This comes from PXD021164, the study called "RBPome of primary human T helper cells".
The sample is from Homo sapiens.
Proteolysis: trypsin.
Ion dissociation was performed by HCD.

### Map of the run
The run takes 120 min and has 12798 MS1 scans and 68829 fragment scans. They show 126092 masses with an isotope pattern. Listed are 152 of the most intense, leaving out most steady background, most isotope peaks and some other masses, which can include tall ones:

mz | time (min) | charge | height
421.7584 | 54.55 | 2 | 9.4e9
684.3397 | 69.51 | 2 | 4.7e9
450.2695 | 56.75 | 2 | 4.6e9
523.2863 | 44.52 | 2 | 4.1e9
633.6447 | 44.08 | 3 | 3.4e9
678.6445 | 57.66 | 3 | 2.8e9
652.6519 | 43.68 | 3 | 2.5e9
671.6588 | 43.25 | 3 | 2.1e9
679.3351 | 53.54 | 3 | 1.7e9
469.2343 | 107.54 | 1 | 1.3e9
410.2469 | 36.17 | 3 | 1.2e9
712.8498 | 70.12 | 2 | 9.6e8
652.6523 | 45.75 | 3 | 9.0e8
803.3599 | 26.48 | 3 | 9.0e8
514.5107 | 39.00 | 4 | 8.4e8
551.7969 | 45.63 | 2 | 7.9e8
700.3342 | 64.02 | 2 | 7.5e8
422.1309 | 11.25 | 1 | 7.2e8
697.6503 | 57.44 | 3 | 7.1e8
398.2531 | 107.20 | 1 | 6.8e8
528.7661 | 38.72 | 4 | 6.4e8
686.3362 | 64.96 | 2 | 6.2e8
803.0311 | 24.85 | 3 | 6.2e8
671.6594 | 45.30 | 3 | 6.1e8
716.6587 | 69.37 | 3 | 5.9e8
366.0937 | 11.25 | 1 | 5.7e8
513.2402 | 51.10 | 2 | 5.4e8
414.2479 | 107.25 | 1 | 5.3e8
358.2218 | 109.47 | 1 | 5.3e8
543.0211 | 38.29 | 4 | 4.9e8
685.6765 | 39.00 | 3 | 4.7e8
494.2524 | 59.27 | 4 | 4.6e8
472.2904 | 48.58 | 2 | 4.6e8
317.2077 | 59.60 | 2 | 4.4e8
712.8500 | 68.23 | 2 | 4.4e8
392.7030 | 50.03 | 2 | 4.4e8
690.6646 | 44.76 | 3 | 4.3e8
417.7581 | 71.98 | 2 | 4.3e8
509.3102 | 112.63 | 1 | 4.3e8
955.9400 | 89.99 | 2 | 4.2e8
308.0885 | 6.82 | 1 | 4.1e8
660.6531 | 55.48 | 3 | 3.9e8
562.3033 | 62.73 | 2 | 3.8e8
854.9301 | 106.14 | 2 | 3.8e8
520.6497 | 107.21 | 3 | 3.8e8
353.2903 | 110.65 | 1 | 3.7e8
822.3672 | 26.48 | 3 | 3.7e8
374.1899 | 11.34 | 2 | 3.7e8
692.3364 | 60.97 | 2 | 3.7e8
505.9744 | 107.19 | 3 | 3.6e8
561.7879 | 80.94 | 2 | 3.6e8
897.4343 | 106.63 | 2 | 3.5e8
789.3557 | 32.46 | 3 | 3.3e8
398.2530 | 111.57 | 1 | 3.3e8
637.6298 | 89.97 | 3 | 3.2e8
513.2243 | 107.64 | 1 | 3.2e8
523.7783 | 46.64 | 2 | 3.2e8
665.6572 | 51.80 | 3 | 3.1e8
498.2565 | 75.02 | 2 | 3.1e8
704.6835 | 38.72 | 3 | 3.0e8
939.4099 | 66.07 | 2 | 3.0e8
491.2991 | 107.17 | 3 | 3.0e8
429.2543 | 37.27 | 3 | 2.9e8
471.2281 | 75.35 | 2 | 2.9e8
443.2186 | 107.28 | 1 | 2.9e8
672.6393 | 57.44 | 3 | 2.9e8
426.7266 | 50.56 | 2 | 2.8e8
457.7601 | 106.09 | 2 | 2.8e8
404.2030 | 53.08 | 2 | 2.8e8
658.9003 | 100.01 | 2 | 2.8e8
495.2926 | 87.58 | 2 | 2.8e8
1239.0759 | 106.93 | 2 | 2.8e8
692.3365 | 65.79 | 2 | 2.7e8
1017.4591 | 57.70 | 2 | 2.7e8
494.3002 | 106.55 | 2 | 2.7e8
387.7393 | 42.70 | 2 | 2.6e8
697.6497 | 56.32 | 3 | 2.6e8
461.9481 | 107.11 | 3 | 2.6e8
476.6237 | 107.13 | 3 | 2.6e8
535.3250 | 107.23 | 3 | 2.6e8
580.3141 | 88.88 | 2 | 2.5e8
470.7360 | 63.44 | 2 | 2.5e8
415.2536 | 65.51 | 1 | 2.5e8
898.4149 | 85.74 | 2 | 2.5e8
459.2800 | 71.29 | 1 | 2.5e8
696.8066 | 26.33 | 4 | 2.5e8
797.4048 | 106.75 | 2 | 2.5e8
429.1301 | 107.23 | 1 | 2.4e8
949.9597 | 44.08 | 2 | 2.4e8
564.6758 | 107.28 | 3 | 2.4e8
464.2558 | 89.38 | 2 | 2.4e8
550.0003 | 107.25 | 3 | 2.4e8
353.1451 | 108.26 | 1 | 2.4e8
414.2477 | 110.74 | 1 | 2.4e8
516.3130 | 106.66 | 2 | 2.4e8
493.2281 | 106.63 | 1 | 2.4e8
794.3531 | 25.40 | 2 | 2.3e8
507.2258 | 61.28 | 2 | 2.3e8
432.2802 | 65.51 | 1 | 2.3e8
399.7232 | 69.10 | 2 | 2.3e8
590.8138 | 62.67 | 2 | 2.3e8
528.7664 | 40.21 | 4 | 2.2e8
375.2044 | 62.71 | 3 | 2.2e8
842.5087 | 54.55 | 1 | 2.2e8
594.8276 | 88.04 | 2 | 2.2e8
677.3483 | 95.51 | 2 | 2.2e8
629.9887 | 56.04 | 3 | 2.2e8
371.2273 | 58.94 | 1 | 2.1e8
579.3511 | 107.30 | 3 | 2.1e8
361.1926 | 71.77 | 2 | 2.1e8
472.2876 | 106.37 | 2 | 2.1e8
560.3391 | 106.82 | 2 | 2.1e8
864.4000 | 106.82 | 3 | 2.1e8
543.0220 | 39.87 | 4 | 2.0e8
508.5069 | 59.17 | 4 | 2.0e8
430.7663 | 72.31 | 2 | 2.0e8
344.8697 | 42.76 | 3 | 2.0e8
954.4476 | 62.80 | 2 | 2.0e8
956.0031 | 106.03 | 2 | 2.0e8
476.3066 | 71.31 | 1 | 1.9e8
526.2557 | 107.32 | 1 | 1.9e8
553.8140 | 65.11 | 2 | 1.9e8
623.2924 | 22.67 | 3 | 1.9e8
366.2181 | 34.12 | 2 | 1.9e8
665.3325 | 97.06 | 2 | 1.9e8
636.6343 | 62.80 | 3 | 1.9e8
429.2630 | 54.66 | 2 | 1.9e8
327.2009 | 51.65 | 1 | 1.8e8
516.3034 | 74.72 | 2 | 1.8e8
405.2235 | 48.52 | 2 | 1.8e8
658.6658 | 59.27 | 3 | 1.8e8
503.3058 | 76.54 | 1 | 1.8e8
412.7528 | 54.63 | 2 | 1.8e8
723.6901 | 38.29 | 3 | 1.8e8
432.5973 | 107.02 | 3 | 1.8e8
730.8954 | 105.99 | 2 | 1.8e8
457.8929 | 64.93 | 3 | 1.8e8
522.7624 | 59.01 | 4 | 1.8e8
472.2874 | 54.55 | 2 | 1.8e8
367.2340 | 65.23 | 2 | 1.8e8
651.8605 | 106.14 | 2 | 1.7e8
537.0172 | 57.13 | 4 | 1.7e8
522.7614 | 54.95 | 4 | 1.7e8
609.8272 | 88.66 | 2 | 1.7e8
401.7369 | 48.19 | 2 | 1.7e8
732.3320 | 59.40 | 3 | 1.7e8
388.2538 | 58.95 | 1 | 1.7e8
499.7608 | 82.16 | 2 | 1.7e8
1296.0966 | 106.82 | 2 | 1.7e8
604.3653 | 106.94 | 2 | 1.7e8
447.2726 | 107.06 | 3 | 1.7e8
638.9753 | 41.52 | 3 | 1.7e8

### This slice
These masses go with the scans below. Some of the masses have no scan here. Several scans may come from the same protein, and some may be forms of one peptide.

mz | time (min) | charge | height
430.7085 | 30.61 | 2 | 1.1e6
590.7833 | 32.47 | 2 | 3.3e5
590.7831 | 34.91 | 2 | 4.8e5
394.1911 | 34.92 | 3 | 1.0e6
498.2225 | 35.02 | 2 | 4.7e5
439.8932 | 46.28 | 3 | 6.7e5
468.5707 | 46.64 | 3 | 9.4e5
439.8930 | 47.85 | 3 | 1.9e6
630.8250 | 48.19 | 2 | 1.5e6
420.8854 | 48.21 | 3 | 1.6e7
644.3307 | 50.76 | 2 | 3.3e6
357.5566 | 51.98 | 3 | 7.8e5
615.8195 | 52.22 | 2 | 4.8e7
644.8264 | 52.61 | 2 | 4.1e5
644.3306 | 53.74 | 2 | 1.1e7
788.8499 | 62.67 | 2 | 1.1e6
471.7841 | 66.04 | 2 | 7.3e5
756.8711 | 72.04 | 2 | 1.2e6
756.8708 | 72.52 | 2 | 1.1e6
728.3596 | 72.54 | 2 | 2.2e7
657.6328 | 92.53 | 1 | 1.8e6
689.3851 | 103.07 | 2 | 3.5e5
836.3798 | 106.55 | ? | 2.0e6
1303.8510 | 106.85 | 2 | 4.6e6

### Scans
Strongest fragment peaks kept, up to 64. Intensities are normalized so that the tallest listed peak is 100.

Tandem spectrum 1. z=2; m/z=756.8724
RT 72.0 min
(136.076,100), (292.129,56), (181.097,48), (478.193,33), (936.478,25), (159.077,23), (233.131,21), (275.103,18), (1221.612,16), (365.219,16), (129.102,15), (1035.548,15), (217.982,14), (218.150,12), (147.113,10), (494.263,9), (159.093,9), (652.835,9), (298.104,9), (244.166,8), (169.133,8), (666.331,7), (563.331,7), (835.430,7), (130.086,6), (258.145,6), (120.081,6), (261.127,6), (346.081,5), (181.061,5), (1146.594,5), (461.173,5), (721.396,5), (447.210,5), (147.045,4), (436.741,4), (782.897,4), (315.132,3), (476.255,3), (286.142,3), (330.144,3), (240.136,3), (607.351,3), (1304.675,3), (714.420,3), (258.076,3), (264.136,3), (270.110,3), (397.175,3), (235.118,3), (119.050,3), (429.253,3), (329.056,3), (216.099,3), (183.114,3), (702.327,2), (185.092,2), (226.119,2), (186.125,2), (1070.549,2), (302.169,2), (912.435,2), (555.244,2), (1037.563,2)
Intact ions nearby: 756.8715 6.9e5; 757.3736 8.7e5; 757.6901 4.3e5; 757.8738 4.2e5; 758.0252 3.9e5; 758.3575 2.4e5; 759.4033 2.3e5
Possible sequences:
* YQE[+57.0215]VTNNLEFAK | 90%
Source protein: Caprin-1 (CAPRIN1, Q14444)
Peak annotations: immonium F (120.081), y1-H2O (129.102), y1-NH3 (130.086), immonium Y (136.076), y1 (147.113), internal-TN (216.099), y2 (218.150), internal-E[+57.0215]V-CO (258.145), a2 (264.136), b2-NH3 (275.103), internal-E[+57.0215]V (286.142), b2 (292.129), internal-QE[+57.0215] (315.132), internal-TNN (330.144), y3 (365.219), y4-H2O (476.255), b3 (478.193), y4 (494.263), y5 (607.351), y11-H2O++ (666.331), y7 (835.430), y8 (936.478), y9 (1035.548), y10 (1221.612)

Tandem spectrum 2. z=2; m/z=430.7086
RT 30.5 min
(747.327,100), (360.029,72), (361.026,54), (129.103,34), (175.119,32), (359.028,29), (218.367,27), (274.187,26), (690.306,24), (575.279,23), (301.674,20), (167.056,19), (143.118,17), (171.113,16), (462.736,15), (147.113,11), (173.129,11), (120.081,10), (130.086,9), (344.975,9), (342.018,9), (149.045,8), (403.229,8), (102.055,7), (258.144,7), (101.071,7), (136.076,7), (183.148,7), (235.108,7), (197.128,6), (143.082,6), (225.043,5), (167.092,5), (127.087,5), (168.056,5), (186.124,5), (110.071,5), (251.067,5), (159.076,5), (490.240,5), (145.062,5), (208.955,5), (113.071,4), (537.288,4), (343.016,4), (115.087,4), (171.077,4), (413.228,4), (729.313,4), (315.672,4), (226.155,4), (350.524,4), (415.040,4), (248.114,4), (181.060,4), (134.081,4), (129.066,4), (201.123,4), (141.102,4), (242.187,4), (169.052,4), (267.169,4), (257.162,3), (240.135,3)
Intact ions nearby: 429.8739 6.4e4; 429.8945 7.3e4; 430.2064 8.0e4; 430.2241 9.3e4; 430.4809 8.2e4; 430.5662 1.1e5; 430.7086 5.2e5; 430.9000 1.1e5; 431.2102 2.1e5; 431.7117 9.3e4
Possible sequences:
* LGDD[+57.0215]EVR | 70%
Source protein: Caprin-1 (CAPRIN1, Q14444), if the peptide is right
Peak annotations: immonium E (102.055), a2 (143.118), b2 (171.113), y1 (175.119), y2-NH3 (257.162), a3 (258.144), y2 (274.187), y3 (403.229), y4 (575.279), y5 (690.306), y6-H2O (729.313), y6 (747.327)

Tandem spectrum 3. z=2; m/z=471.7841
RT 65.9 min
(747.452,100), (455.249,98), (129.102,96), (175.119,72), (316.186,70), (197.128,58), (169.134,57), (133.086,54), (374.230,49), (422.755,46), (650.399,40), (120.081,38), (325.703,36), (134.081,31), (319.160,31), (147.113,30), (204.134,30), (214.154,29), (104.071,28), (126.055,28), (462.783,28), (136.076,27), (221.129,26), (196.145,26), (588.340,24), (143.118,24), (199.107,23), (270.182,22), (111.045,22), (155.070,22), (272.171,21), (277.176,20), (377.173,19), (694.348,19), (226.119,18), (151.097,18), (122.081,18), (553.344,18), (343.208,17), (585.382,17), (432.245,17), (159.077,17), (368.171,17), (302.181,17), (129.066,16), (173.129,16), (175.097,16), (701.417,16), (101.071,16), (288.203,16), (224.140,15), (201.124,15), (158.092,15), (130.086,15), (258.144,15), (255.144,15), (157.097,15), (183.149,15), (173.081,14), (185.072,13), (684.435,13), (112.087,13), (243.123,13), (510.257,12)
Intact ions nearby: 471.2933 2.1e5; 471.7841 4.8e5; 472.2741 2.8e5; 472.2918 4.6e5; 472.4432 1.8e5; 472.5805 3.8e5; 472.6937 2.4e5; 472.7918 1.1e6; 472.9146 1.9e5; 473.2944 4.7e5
Possible sequences:
* QILGVID[+57.0215]K | 40%
Source protein: Caprin-1 (CAPRIN1, Q14444), if the peptide is right
Peak annotations: a1 (101.071), y1-H2O (129.102), y1-NH3 (130.086), y1 (147.113), a2 (214.154), b2-H2O (224.140), y2 (319.160), y3 (432.245), precursor-H2O++ (462.783), y5 (588.340), y6 (701.417)

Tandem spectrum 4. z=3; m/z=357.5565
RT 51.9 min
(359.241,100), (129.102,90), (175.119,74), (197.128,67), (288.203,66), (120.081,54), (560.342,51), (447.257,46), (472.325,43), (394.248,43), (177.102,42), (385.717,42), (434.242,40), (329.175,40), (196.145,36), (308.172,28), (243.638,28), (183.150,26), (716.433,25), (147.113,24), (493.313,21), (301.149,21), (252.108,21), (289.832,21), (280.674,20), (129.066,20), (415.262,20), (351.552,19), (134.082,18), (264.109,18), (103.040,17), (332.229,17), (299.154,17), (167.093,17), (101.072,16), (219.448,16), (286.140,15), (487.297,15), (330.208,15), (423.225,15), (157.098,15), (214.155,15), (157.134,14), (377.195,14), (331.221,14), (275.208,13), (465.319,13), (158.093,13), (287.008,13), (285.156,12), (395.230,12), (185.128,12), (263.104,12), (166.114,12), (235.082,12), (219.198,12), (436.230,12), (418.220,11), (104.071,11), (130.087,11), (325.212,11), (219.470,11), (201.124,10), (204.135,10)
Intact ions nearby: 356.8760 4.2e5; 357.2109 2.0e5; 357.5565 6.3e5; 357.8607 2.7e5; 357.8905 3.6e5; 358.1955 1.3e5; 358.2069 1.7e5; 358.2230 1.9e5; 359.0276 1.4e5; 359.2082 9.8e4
Possible sequences:
* QILGVID[+57.0215]KK | 65%
* QILGVIDK[+57.0215]K | 10%
Too few site-determining ions to place the modification firmly.
Source protein: Caprin-1 (CAPRIN1, Q14444), if the peptide is right
Peak annotations for the first candidate: a1 (101.072), y1-H2O (129.102), y1-NH3 (130.087), y1 (147.113), a2 (214.155), y2 (275.208), y4++ (280.674), y5++ (330.208), precursor-H2O+++ (351.552), b4-H2O (394.248), b4-NH3 (395.230), y7++ (415.262), y3 (447.257), b5-H2O (493.313), y4 (560.342), y6 (716.433)

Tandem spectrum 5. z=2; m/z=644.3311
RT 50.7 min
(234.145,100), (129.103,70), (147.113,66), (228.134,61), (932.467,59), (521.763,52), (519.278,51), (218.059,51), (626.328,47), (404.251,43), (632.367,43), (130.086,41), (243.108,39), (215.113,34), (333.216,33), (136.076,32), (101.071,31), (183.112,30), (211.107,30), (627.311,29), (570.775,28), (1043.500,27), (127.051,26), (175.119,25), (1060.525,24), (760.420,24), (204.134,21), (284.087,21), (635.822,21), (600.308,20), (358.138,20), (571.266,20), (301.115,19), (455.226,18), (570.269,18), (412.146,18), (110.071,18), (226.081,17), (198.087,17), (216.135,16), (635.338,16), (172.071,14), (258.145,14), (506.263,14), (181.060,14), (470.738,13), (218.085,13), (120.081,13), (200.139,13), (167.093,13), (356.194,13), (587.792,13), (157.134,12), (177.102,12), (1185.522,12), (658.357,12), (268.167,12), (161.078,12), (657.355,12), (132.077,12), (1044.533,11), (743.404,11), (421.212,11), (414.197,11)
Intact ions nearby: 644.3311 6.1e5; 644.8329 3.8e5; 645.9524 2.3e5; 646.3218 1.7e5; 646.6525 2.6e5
Possible sequences:
* LNQD[+57.0215]QLDAVSK | 90%
Source protein: Caprin-1 (CAPRIN1, Q14444)
Peak annotations: immonium Q (101.071), y1-H2O (129.103), y1-NH3 (130.086), y1 (147.113), a2 (200.139), b2-NH3 (211.107), internal-NQ-CO (215.113), y2-H2O (216.135), b2 (228.134), y2 (234.145), internal-NQ (243.108), internal-AVS (258.145), internal-QD[+57.0215] (301.115), y3 (333.216), b3 (356.194), y4 (404.251), internal-D[+57.0215]QL (414.197), y5 (519.278), y9-H2O++ (521.763), y10++ (587.792), y6 (632.367), precursor-NH3++ (635.822), y7-NH3 (743.404), y7 (760.420), y8 (932.467), y9-NH3 (1043.500), y9 (1060.525)

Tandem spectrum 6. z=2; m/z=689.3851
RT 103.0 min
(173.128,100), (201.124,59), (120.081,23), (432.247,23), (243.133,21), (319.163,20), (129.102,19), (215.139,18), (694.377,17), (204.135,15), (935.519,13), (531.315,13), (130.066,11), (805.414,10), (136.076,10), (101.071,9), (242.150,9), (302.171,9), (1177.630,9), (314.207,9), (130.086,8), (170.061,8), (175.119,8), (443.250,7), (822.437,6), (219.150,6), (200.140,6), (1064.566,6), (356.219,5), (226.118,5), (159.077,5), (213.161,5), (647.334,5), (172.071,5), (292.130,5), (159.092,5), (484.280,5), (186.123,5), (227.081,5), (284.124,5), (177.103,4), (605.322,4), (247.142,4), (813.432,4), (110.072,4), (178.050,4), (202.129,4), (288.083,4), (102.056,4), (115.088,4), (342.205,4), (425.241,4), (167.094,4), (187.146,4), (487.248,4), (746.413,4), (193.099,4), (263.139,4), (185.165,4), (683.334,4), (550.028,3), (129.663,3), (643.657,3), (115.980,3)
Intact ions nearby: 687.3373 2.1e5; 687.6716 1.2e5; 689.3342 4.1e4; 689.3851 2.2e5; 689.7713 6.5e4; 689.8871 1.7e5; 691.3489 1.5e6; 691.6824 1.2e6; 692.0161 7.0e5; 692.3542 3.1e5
Possible sequences:
* TVLELQYVLD[+57.0215]K | 70%
Source protein: Caprin-1 (CAPRIN1, Q14444), if the peptide is right
Peak annotations: immonium Q (101.071), immonium E (102.056), y1-H2O (129.102), y1-NH3 (130.086), immonium Y (136.076), a2 (173.128), internal-VL-CO (185.165), b2 (201.124), b2 isotope (202.129), internal-VL (213.161), internal-LE-CO (215.139), internal-LQ (242.150), internal-LE (243.133), internal-YV (263.139), internal-QY (292.130), b3 (314.207), y2 (319.163), internal-VLE (342.205), internal-LEL (356.219), b4-H2O (425.241), y3 (432.247), b4 (443.250), internal-LELQ (484.280), y4 (531.315), y5 (694.377), y6-NH3 (805.414), y6 (822.437), y7 (935.519), y8 (1064.566)

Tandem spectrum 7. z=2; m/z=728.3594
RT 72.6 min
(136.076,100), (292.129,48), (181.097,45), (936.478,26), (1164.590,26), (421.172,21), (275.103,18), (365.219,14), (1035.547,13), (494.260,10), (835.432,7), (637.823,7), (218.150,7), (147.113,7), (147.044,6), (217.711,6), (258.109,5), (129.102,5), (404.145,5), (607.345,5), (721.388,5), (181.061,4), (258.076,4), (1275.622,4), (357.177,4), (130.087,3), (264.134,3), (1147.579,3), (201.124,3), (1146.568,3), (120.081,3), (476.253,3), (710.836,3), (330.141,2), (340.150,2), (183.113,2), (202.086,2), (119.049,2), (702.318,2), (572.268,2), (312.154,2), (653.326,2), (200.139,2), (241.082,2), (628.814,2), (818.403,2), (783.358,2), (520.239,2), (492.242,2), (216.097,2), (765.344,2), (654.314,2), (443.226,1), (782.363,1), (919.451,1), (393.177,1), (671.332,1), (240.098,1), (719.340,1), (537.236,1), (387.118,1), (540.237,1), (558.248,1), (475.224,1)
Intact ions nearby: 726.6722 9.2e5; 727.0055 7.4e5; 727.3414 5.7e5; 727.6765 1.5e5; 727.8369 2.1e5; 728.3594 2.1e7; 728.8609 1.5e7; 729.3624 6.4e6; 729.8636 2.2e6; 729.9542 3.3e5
Compared with scan 1, the neutral mass is about 57.03 Da lighter. Recurring here: that scan's y1, y2, y3, y4, y5, y7, y8 and y9. Moved by the same mass: scan 1's b3 to 421.172, y10 to 1164.590.
Possible sequences:
* YQEVTNNLEFAK | 99%
Source protein: Caprin-1 (CAPRIN1, Q14444)
Peak annotations: immonium F (120.081), y1-H2O (129.102), y1-NH3 (130.087), immonium Y (136.076), y1 (147.113), y2-H2O (200.139), y2-NH3 (201.124), internal-TN (216.097), y2 (218.150), internal-QE-H2O (240.098), internal-QE (258.109), a2 (264.134), b2-NH3 (275.103), b2 (292.129), internal-TNN (330.141), internal-QEV (357.177), y3 (365.219), a3 (393.177), b3-NH3 (404.145), b3 (421.172), internal-TNNL (443.226), y4-H2O (476.253), a4 (492.242), y4 (494.260), b4 (520.239), y5 (607.345), y11-H2O++ (637.823), y6 (721.388), y7-NH3 (818.403), y7 (835.432), y8-NH3 (919.451), y8 (936.478), y9 (1035.547), y10 (1164.590), y11-NH3 (1275.622)

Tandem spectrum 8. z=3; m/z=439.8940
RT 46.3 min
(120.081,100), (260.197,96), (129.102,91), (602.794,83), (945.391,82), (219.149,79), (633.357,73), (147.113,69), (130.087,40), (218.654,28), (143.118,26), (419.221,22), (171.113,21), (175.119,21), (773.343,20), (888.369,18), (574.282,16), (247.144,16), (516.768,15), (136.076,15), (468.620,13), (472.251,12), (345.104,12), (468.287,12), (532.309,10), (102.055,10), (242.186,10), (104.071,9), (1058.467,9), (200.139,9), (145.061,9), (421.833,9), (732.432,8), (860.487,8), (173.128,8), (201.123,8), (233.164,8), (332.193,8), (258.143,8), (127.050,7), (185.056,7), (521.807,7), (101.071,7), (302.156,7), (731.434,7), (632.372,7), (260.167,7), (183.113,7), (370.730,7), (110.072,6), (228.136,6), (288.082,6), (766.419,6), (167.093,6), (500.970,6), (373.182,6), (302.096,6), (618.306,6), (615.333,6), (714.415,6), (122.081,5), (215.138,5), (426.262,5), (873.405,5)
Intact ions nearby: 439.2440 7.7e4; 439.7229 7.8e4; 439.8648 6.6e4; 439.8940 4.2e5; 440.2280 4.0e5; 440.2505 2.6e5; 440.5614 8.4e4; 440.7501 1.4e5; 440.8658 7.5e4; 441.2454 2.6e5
Possible sequences:
* LGDD[+57.0215]EVRTDLK | 60%
* LGDDE[+57.0215]VRTDLK | 10%
Too few site-determining ions to place the modification firmly.
Source protein: Caprin-1 (CAPRIN1, Q14444), if the peptide is right
Peak annotations for the first candidate: immonium E (102.055), y1-H2O (129.102), y1-NH3 (130.087), a2 (143.118), y1 (147.113), b2 (171.113), y2-H2O (242.186), a3 (258.143), y2 (260.197), internal-GDD[+57.0215] (345.104), internal-RTD (373.182), internal-VRTD (472.251), y8++ (516.768), y9++ (574.282), y10++ (602.794), y5 (632.372), y6-NH3 (714.415), y6 (731.434), y7 (860.487), b9 (1058.467)

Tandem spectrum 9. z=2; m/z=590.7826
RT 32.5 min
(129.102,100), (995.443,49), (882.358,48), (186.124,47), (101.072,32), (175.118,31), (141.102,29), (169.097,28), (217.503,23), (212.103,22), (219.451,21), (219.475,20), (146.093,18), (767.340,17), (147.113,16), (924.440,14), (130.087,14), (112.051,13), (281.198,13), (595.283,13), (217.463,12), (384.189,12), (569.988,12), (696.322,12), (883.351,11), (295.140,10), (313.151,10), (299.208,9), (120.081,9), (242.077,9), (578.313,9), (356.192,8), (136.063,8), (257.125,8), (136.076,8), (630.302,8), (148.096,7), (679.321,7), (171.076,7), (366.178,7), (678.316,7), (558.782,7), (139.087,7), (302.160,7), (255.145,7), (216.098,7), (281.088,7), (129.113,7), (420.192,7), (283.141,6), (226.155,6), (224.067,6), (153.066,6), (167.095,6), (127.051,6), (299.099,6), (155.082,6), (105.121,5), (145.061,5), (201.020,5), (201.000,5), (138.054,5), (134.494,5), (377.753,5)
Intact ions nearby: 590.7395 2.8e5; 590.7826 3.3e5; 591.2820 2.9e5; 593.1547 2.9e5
Possible sequences:
* GKLDD[+57.0215]YQER | 70%
Source protein: Caprin-1 (CAPRIN1, Q14444), if the peptide is right
Peak annotations: immonium Q (101.072), immonium R (129.113), immonium Y (136.076), b2-NH3 (169.097), y1 (175.118), b2 (186.124), b3-H2O (281.198), b3 (299.208), y4 (595.283), y5 (767.340), y6 (882.358), y7 (995.443)

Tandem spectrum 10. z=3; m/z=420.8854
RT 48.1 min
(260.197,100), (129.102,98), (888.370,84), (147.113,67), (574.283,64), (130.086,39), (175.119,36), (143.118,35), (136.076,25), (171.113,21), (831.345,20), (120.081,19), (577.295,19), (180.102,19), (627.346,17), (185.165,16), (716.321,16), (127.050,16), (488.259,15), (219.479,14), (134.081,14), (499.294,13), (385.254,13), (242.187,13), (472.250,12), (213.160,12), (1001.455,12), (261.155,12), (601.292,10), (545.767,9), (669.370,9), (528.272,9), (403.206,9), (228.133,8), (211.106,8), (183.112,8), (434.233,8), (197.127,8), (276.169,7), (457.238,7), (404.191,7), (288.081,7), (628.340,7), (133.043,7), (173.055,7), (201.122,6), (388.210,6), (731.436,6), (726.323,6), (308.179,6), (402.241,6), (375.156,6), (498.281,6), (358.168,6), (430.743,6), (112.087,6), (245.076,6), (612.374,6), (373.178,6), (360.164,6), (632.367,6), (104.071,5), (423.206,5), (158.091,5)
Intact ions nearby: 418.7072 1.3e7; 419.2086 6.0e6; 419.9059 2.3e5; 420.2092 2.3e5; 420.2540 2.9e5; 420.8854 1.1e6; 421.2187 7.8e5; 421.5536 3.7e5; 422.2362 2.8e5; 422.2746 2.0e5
Possible sequences:
* LGDDEVRTDLK | 99%
Source protein: Caprin-1 (CAPRIN1, Q14444)
Peak annotations: immonium R-NH3 (112.087), y1-H2O (129.102), y1-NH3 (130.086), a2 (143.118), y1 (147.113), b2 (171.113), y2-H2O (242.187), y2 (260.197), internal-GDD (288.081), y5-NH3++ (308.179), y7++ (430.743), internal-VRTD (472.250), y8++ (488.259), y9++ (545.767), y10++ (574.283), y5 (632.367), y6 (731.436), b9 (1001.455)

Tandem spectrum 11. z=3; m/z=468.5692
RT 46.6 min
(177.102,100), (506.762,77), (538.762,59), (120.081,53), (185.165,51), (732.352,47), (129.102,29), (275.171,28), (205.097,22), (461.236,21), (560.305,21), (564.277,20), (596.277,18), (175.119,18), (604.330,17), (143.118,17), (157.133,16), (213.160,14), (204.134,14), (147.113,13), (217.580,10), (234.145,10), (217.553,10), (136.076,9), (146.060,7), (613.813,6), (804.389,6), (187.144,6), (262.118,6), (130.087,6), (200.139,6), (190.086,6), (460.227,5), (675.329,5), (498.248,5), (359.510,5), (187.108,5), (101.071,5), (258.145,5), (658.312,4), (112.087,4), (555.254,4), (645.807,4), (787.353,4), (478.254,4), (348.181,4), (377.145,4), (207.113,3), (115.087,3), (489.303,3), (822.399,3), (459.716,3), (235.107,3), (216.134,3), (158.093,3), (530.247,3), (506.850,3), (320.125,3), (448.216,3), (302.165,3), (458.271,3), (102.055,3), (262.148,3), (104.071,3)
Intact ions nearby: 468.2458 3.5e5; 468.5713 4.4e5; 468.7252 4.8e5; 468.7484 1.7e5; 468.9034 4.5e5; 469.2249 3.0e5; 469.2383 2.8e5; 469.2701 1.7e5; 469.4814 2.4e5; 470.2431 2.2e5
Possible sequences:
* LVDPE[+57.0215]RDM[+15.9949]SLR | 20%
* LVDPERD[+57.0215]M[+15.9949]SLR | 15%
Too few site-determining ions to place the modification firmly.
Source protein: Caprin-1 (CAPRIN1, Q14444), if the peptide is right
Peak annotations for the first candidate: immonium R-NH3 (112.087), y1-NH3 (158.093), y1 (175.119), a2 (185.165), b2 (213.160), y8+++ (359.510), y4-CH4SO (458.271), y8-CH4SO++ (506.762), y8-NH3++ (530.247), y8++ (538.762), y9-CH4SO++ (564.277), y9++ (596.277), y10-CH4SO++ (613.813), y10++ (645.807)

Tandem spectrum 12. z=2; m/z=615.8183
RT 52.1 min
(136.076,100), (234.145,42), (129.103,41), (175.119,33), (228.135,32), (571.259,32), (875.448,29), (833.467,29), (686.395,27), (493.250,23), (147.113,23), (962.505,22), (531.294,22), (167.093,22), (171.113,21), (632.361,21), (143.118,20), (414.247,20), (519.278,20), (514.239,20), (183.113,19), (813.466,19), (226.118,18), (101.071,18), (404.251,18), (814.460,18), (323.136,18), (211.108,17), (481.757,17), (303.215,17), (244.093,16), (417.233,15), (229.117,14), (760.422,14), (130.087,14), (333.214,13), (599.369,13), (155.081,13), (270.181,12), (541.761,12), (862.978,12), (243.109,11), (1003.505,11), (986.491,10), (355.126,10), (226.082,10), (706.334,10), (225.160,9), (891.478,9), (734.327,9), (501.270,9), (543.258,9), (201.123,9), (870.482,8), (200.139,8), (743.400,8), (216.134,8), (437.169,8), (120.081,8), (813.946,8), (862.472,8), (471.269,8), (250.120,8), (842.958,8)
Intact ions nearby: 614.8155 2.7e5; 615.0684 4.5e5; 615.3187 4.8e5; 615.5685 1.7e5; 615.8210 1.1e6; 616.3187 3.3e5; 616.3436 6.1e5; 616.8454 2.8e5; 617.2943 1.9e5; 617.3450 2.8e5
Against scan 5, this peptide measures about 57.03 Da lighter. Recurring here: that scan's b2, y1, y2, y3, y4, y5, y6 and y7. Moved by the same mass: that scan's y8 to 875.448, y9 to 1003.505.
Possible sequences:
* LNQDQLDAVSK | 99%
Source protein: Caprin-1 (CAPRIN1, Q14444)
Peak annotations: immonium Q (101.071), y1-H2O (129.103), y1-NH3 (130.087), y1 (147.113), a2 (200.139), b2-NH3 (211.108), y2-H2O (216.134), b2 (228.135), y2 (234.145), y3 (333.214), y4 (404.251), y9-H2O++ (493.250), y5-H2O (501.270), y5 (519.278), y6 (632.361), y7-NH3 (743.400), y7 (760.422), y8 (875.448), y9 (1003.505)
Likely co-fragmented peptide: GIVEFSGKPAAR (2+), giving b2 (171.113), y1 (175.119), b3 (270.181), y4 (414.247), y7 (686.395), y8 (833.467), y9 (962.505)

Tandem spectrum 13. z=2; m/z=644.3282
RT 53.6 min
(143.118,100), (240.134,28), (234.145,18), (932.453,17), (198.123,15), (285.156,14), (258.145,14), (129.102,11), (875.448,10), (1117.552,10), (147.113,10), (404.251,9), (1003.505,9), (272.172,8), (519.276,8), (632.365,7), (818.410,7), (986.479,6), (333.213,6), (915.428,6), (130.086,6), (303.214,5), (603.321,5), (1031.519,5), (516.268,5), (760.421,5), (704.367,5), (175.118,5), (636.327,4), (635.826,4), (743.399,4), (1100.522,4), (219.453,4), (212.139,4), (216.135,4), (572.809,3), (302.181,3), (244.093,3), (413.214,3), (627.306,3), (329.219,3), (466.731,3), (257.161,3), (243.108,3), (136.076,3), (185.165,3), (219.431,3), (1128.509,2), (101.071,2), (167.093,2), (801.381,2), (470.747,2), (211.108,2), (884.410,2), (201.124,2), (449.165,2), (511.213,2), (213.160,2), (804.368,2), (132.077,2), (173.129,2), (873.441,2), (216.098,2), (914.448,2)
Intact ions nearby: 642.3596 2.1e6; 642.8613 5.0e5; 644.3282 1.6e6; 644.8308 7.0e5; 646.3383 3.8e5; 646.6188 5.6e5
Same precursor as scan 5, but 3 min later. A modification may sit on another residue here, which would move the fragments between the two sites. Shared peaks include that scan's y1, y2, y3, y4, y5, y6 and y7.
Possible sequences:
* [+57.0215]-LNQDQLDAVSK | 80%
Source protein: Caprin-1 (CAPRIN1, Q14444), if the peptide is right
Peak annotations: immonium Q (101.071), y1-H2O (129.102), y1-NH3 (130.086), a1 (143.118), y1 (147.113), internal-QD-CO (216.098), y2-H2O (216.135), y2 (234.145), internal-AVS-H2O (240.134), internal-NQ (243.108), internal-QD (244.093), a2 (257.161), internal-AVS (258.145), b2 (285.156), y3 (333.213), y4 (404.251), b3 (413.214), b4-NH3 (511.213), y5 (519.276), y6 (632.365), y7-NH3 (743.399), y7 (760.421), y8 (875.448), b7 (884.410), y9-NH3 (986.479), y9 (1003.505), y10-NH3 (1100.522), y10 (1117.552)

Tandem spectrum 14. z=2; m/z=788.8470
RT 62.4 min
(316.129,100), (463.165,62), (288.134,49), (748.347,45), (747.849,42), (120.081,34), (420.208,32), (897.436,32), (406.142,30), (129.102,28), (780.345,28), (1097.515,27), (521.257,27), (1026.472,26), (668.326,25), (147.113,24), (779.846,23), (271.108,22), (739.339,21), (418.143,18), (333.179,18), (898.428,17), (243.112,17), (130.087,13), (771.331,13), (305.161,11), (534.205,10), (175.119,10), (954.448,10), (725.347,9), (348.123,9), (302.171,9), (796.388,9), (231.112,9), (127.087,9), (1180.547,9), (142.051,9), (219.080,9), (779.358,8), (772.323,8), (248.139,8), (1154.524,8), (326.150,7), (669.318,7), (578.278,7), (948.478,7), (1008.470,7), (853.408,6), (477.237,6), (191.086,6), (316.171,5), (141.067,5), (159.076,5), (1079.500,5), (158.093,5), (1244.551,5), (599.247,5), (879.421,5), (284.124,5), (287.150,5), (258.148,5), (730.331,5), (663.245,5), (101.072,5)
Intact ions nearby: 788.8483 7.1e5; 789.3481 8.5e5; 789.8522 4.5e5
Possible sequences: unidentified

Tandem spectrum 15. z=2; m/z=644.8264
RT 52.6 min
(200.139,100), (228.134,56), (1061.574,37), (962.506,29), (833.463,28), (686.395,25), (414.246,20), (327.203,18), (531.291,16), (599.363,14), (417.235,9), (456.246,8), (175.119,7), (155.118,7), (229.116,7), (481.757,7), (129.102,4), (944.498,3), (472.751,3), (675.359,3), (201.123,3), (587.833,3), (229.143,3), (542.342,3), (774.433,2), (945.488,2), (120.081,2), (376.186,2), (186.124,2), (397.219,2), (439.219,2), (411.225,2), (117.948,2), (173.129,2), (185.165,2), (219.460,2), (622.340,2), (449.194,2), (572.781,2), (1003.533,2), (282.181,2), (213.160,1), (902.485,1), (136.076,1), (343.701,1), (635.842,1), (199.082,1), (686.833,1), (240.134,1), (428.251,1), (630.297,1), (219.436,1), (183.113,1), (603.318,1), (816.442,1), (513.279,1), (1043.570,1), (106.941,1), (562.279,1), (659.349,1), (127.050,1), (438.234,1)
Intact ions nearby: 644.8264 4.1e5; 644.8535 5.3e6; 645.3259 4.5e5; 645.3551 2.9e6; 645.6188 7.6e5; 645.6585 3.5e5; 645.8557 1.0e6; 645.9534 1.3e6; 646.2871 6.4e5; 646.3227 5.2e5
Possible sequences:
* [+57.0215]-NNTQVLINC[+57.0215]R | 40%
Source protein: Small nuclear ribonucleoprotein Sm D2 (SNRPD2, P62316), if the peptide is right
Peak annotations: y1 (175.119), y3 (449.194), y4 (562.279), y5 (675.359), y6 (774.433), y7 (902.485), y8 (1003.533)

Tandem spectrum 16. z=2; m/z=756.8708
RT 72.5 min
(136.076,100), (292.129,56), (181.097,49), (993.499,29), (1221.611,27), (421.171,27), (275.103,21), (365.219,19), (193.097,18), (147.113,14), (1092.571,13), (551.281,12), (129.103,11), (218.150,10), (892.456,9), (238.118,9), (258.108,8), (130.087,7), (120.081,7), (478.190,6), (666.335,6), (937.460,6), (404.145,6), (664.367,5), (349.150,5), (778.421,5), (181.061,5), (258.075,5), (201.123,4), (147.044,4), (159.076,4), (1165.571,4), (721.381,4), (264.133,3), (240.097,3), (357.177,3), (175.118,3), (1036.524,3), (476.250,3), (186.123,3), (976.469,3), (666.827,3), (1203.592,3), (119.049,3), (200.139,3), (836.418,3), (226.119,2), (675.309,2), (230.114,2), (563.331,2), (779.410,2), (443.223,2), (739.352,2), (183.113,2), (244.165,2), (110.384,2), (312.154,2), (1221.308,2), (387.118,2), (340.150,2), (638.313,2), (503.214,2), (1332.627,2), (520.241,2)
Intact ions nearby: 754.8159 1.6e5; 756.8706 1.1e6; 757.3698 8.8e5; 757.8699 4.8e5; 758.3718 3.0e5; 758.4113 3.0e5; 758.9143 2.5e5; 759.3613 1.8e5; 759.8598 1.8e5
Same precursor as scan 1. A modification may sit on another residue here, which would move the fragments between the two sites. Recurring here: scan 1's b2, y1, y2, y3 and y10.
Possible sequences:
* YQEVTNNLE[+57.0215]FAK | 90%
Source protein: Caprin-1 (CAPRIN1, Q14444)
Peak annotations: immonium F (120.081), y1-H2O (129.103), y1-NH3 (130.087), immonium Y (136.076), y1 (147.113), y2-H2O (200.139), y2-NH3 (201.123), y2 (218.150), internal-QE-CO (230.114), internal-QE-H2O (240.097), internal-QE (258.108), a2 (264.133), b2-NH3 (275.103), b2 (292.129), internal-QEV (357.177), y3 (365.219), b3-NH3 (404.145), b3 (421.171), internal-TNNL (443.223), b4-NH3 (503.214), b4 (520.241), y4 (551.281), y5 (664.367), y11-H2O++ (666.335), y11-NH3++ (666.827), y7 (892.456), y8-NH3 (976.469), y8 (993.499), y9 (1092.571), y10-H2O (1203.592), y10 (1221.611)

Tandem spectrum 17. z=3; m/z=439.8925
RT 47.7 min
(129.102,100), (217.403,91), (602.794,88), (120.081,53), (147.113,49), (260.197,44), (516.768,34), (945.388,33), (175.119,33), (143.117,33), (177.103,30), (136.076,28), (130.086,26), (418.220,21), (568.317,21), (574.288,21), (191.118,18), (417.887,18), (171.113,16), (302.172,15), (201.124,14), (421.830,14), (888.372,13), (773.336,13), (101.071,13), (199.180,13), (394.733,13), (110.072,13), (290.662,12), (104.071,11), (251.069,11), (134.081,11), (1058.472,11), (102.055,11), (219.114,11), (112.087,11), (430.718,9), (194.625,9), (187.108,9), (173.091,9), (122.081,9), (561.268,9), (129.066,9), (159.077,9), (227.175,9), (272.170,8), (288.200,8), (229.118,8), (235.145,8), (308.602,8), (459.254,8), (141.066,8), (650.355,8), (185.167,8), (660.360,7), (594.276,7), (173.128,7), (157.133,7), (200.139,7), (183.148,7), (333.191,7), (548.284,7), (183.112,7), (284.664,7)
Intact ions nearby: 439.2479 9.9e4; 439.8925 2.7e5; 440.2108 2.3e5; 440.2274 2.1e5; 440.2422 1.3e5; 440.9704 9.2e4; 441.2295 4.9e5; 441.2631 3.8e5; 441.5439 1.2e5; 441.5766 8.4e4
Compared with scan 10, the neutral mass is about 57.02 Da heavier. Shared peaks include that scan's b2, y1 and y2. Moved by the same mass, divided by the ion's charge: scan 10's b9 to 1058.472, y7++ to 459.254, y8++ to 516.768, y9++ to 574.288, y10++ to 602.794.
Possible sequences:
* LGDDEVRTD[+57.0215]LK | 65%
* LGDDE[+57.0215]VRTDLK | 5%
Too few site-determining ions to place the modification firmly.
Source protein: Caprin-1 (CAPRIN1, Q14444), if the peptide is right
Peak annotations for the first candidate: immonium E (102.055), immonium R-NH3 (112.087), y1-H2O (129.102), y1-NH3 (130.086), a2 (143.117), y1 (147.113), b2 (171.113), y2 (260.197), y6++ (394.733), y7++ (459.254), y8++ (516.768), y9++ (574.288), y10-NH3++ (594.276), y10++ (602.794), b9 (1058.472)

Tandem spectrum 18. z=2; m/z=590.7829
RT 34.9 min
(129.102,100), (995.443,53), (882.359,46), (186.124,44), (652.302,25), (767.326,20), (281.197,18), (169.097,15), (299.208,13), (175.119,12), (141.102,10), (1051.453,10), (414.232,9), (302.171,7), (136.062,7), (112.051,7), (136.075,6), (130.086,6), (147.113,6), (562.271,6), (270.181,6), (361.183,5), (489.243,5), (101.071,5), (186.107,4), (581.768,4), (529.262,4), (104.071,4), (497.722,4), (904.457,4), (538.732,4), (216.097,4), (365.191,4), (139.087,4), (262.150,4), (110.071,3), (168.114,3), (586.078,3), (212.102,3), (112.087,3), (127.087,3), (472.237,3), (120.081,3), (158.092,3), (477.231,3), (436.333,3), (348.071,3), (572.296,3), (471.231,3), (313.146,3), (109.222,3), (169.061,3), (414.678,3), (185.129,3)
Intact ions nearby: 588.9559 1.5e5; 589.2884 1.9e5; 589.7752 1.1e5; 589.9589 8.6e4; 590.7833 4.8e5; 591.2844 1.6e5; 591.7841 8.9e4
Possible sequences:
* GKLDDYQE[+57.0215]R | 90%
Source protein: Caprin-1 (CAPRIN1, Q14444)
Peak annotations: immonium Q (101.071), immonium R-NH3 (112.087), immonium Y (136.075), y1-NH3 (158.092), b2-H2O (168.114), b2-NH3 (169.097), y1 (175.119), b2 (186.124), b3-H2O (281.197), b3 (299.208), y2 (361.183), b4 (414.232), y3-H2O (471.231), internal-KLDD (472.237), y3 (489.243), b5 (529.262), y8++ (562.271), y4 (652.302), y5 (767.326), y6 (882.359), y7 (995.443)

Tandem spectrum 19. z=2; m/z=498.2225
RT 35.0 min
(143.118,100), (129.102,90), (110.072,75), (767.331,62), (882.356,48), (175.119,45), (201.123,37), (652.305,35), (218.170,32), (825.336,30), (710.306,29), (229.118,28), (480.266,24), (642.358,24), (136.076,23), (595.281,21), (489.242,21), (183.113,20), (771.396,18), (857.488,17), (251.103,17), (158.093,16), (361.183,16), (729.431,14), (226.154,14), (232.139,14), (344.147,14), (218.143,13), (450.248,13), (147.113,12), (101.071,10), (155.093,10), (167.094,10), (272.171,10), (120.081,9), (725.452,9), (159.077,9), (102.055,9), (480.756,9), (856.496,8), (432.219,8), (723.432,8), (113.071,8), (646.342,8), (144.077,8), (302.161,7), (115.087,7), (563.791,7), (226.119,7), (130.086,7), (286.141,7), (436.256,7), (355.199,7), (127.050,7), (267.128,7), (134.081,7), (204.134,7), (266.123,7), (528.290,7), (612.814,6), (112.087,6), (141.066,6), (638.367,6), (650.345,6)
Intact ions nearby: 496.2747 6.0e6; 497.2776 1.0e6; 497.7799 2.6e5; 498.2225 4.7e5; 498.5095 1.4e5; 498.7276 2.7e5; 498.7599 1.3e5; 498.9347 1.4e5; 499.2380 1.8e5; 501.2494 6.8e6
Compared with scan 18, this peptide measures about 185.12 Da lighter. Recurring here: that scan's y1, y2, y3, y4, y5 and y6. Shifted by that mass: that scan's b4 to 229.118 (b2 here), b5 to 344.147 (b3 here).
Possible sequences:
* LDDYQE[+57.0215]R | 75%
Source protein: Caprin-1 (CAPRIN1, Q14444), if the peptide is right
Peak annotations: immonium Q (101.071), immonium R-NH3 (112.087), immonium Y (136.076), y1-NH3 (158.093), y1 (175.119), a2 (201.123), b2 (229.118), b3 (344.147), y2 (361.183), y3 (489.242), y4 (652.305), y5 (767.331), y6 (882.356)

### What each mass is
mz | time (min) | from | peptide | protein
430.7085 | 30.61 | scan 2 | LGDD[+57.0215]EVR (uncertain) | CAPRIN1, if the peptide is right
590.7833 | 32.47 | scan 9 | GKLDD[+57.0215]YQER (uncertain) | CAPRIN1, if the peptide is right
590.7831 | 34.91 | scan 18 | GKLDDYQE[+57.0215]R | CAPRIN1
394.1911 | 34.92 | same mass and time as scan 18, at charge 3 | GKLDDYQE[+57.0215]R | CAPRIN1
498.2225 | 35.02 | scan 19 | LDDYQE[+57.0215]R (uncertain) | CAPRIN1, if the peptide is right
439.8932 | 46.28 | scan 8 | LGDD[+57.0215]EVRTDLK (uncertain) | CAPRIN1, if the peptide is right
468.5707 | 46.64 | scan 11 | LVDPE[+57.0215]RDM[+15.9949]SLR (only a guess) | CAPRIN1, if the peptide is right
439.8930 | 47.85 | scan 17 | LGDDEVRTD[+57.0215]LK (uncertain) | CAPRIN1, if the peptide is right
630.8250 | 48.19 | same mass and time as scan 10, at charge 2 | LGDDEVRTDLK | CAPRIN1
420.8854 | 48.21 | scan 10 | LGDDEVRTDLK | CAPRIN1
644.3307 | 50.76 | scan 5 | LNQD[+57.0215]QLDAVSK | CAPRIN1
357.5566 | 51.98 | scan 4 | QILGVID[+57.0215]KK (uncertain) | CAPRIN1, if the peptide is right
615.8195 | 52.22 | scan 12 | LNQDQLDAVSK | CAPRIN1
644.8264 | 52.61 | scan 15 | [+57.0215]-NNTQVLINC[+57.0215]R (only a guess) | SNRPD2, if the peptide is right
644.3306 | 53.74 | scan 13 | [+57.0215]-LNQDQLDAVSK (uncertain) | CAPRIN1, if the peptide is right
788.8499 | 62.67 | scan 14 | not assigned | -
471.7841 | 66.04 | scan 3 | QILGVID[+57.0215]K (only a guess) | CAPRIN1, if the peptide is right
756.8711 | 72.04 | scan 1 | YQE[+57.0215]VTNNLEFAK | CAPRIN1
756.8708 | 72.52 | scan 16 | YQEVTNNLE[+57.0215]FAK | CAPRIN1
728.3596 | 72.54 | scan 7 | YQEVTNNLEFAK | CAPRIN1
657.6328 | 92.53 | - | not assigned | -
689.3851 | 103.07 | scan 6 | TVLELQYVLD[+57.0215]K (uncertain) | CAPRIN1, if the peptide is right
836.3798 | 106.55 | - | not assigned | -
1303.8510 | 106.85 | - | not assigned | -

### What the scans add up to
- Scans 1, 5, 7, 10, 12, 16 and 18: 4 peptides of Caprin-1 (CAPRIN1, Q14444). These scans cover residues 73-81, 88-110 and 159-169 of its 709 residues. Scans 2, 3, 4, 6, 8, 9, 11, 13, 17 and 19 may belong here too.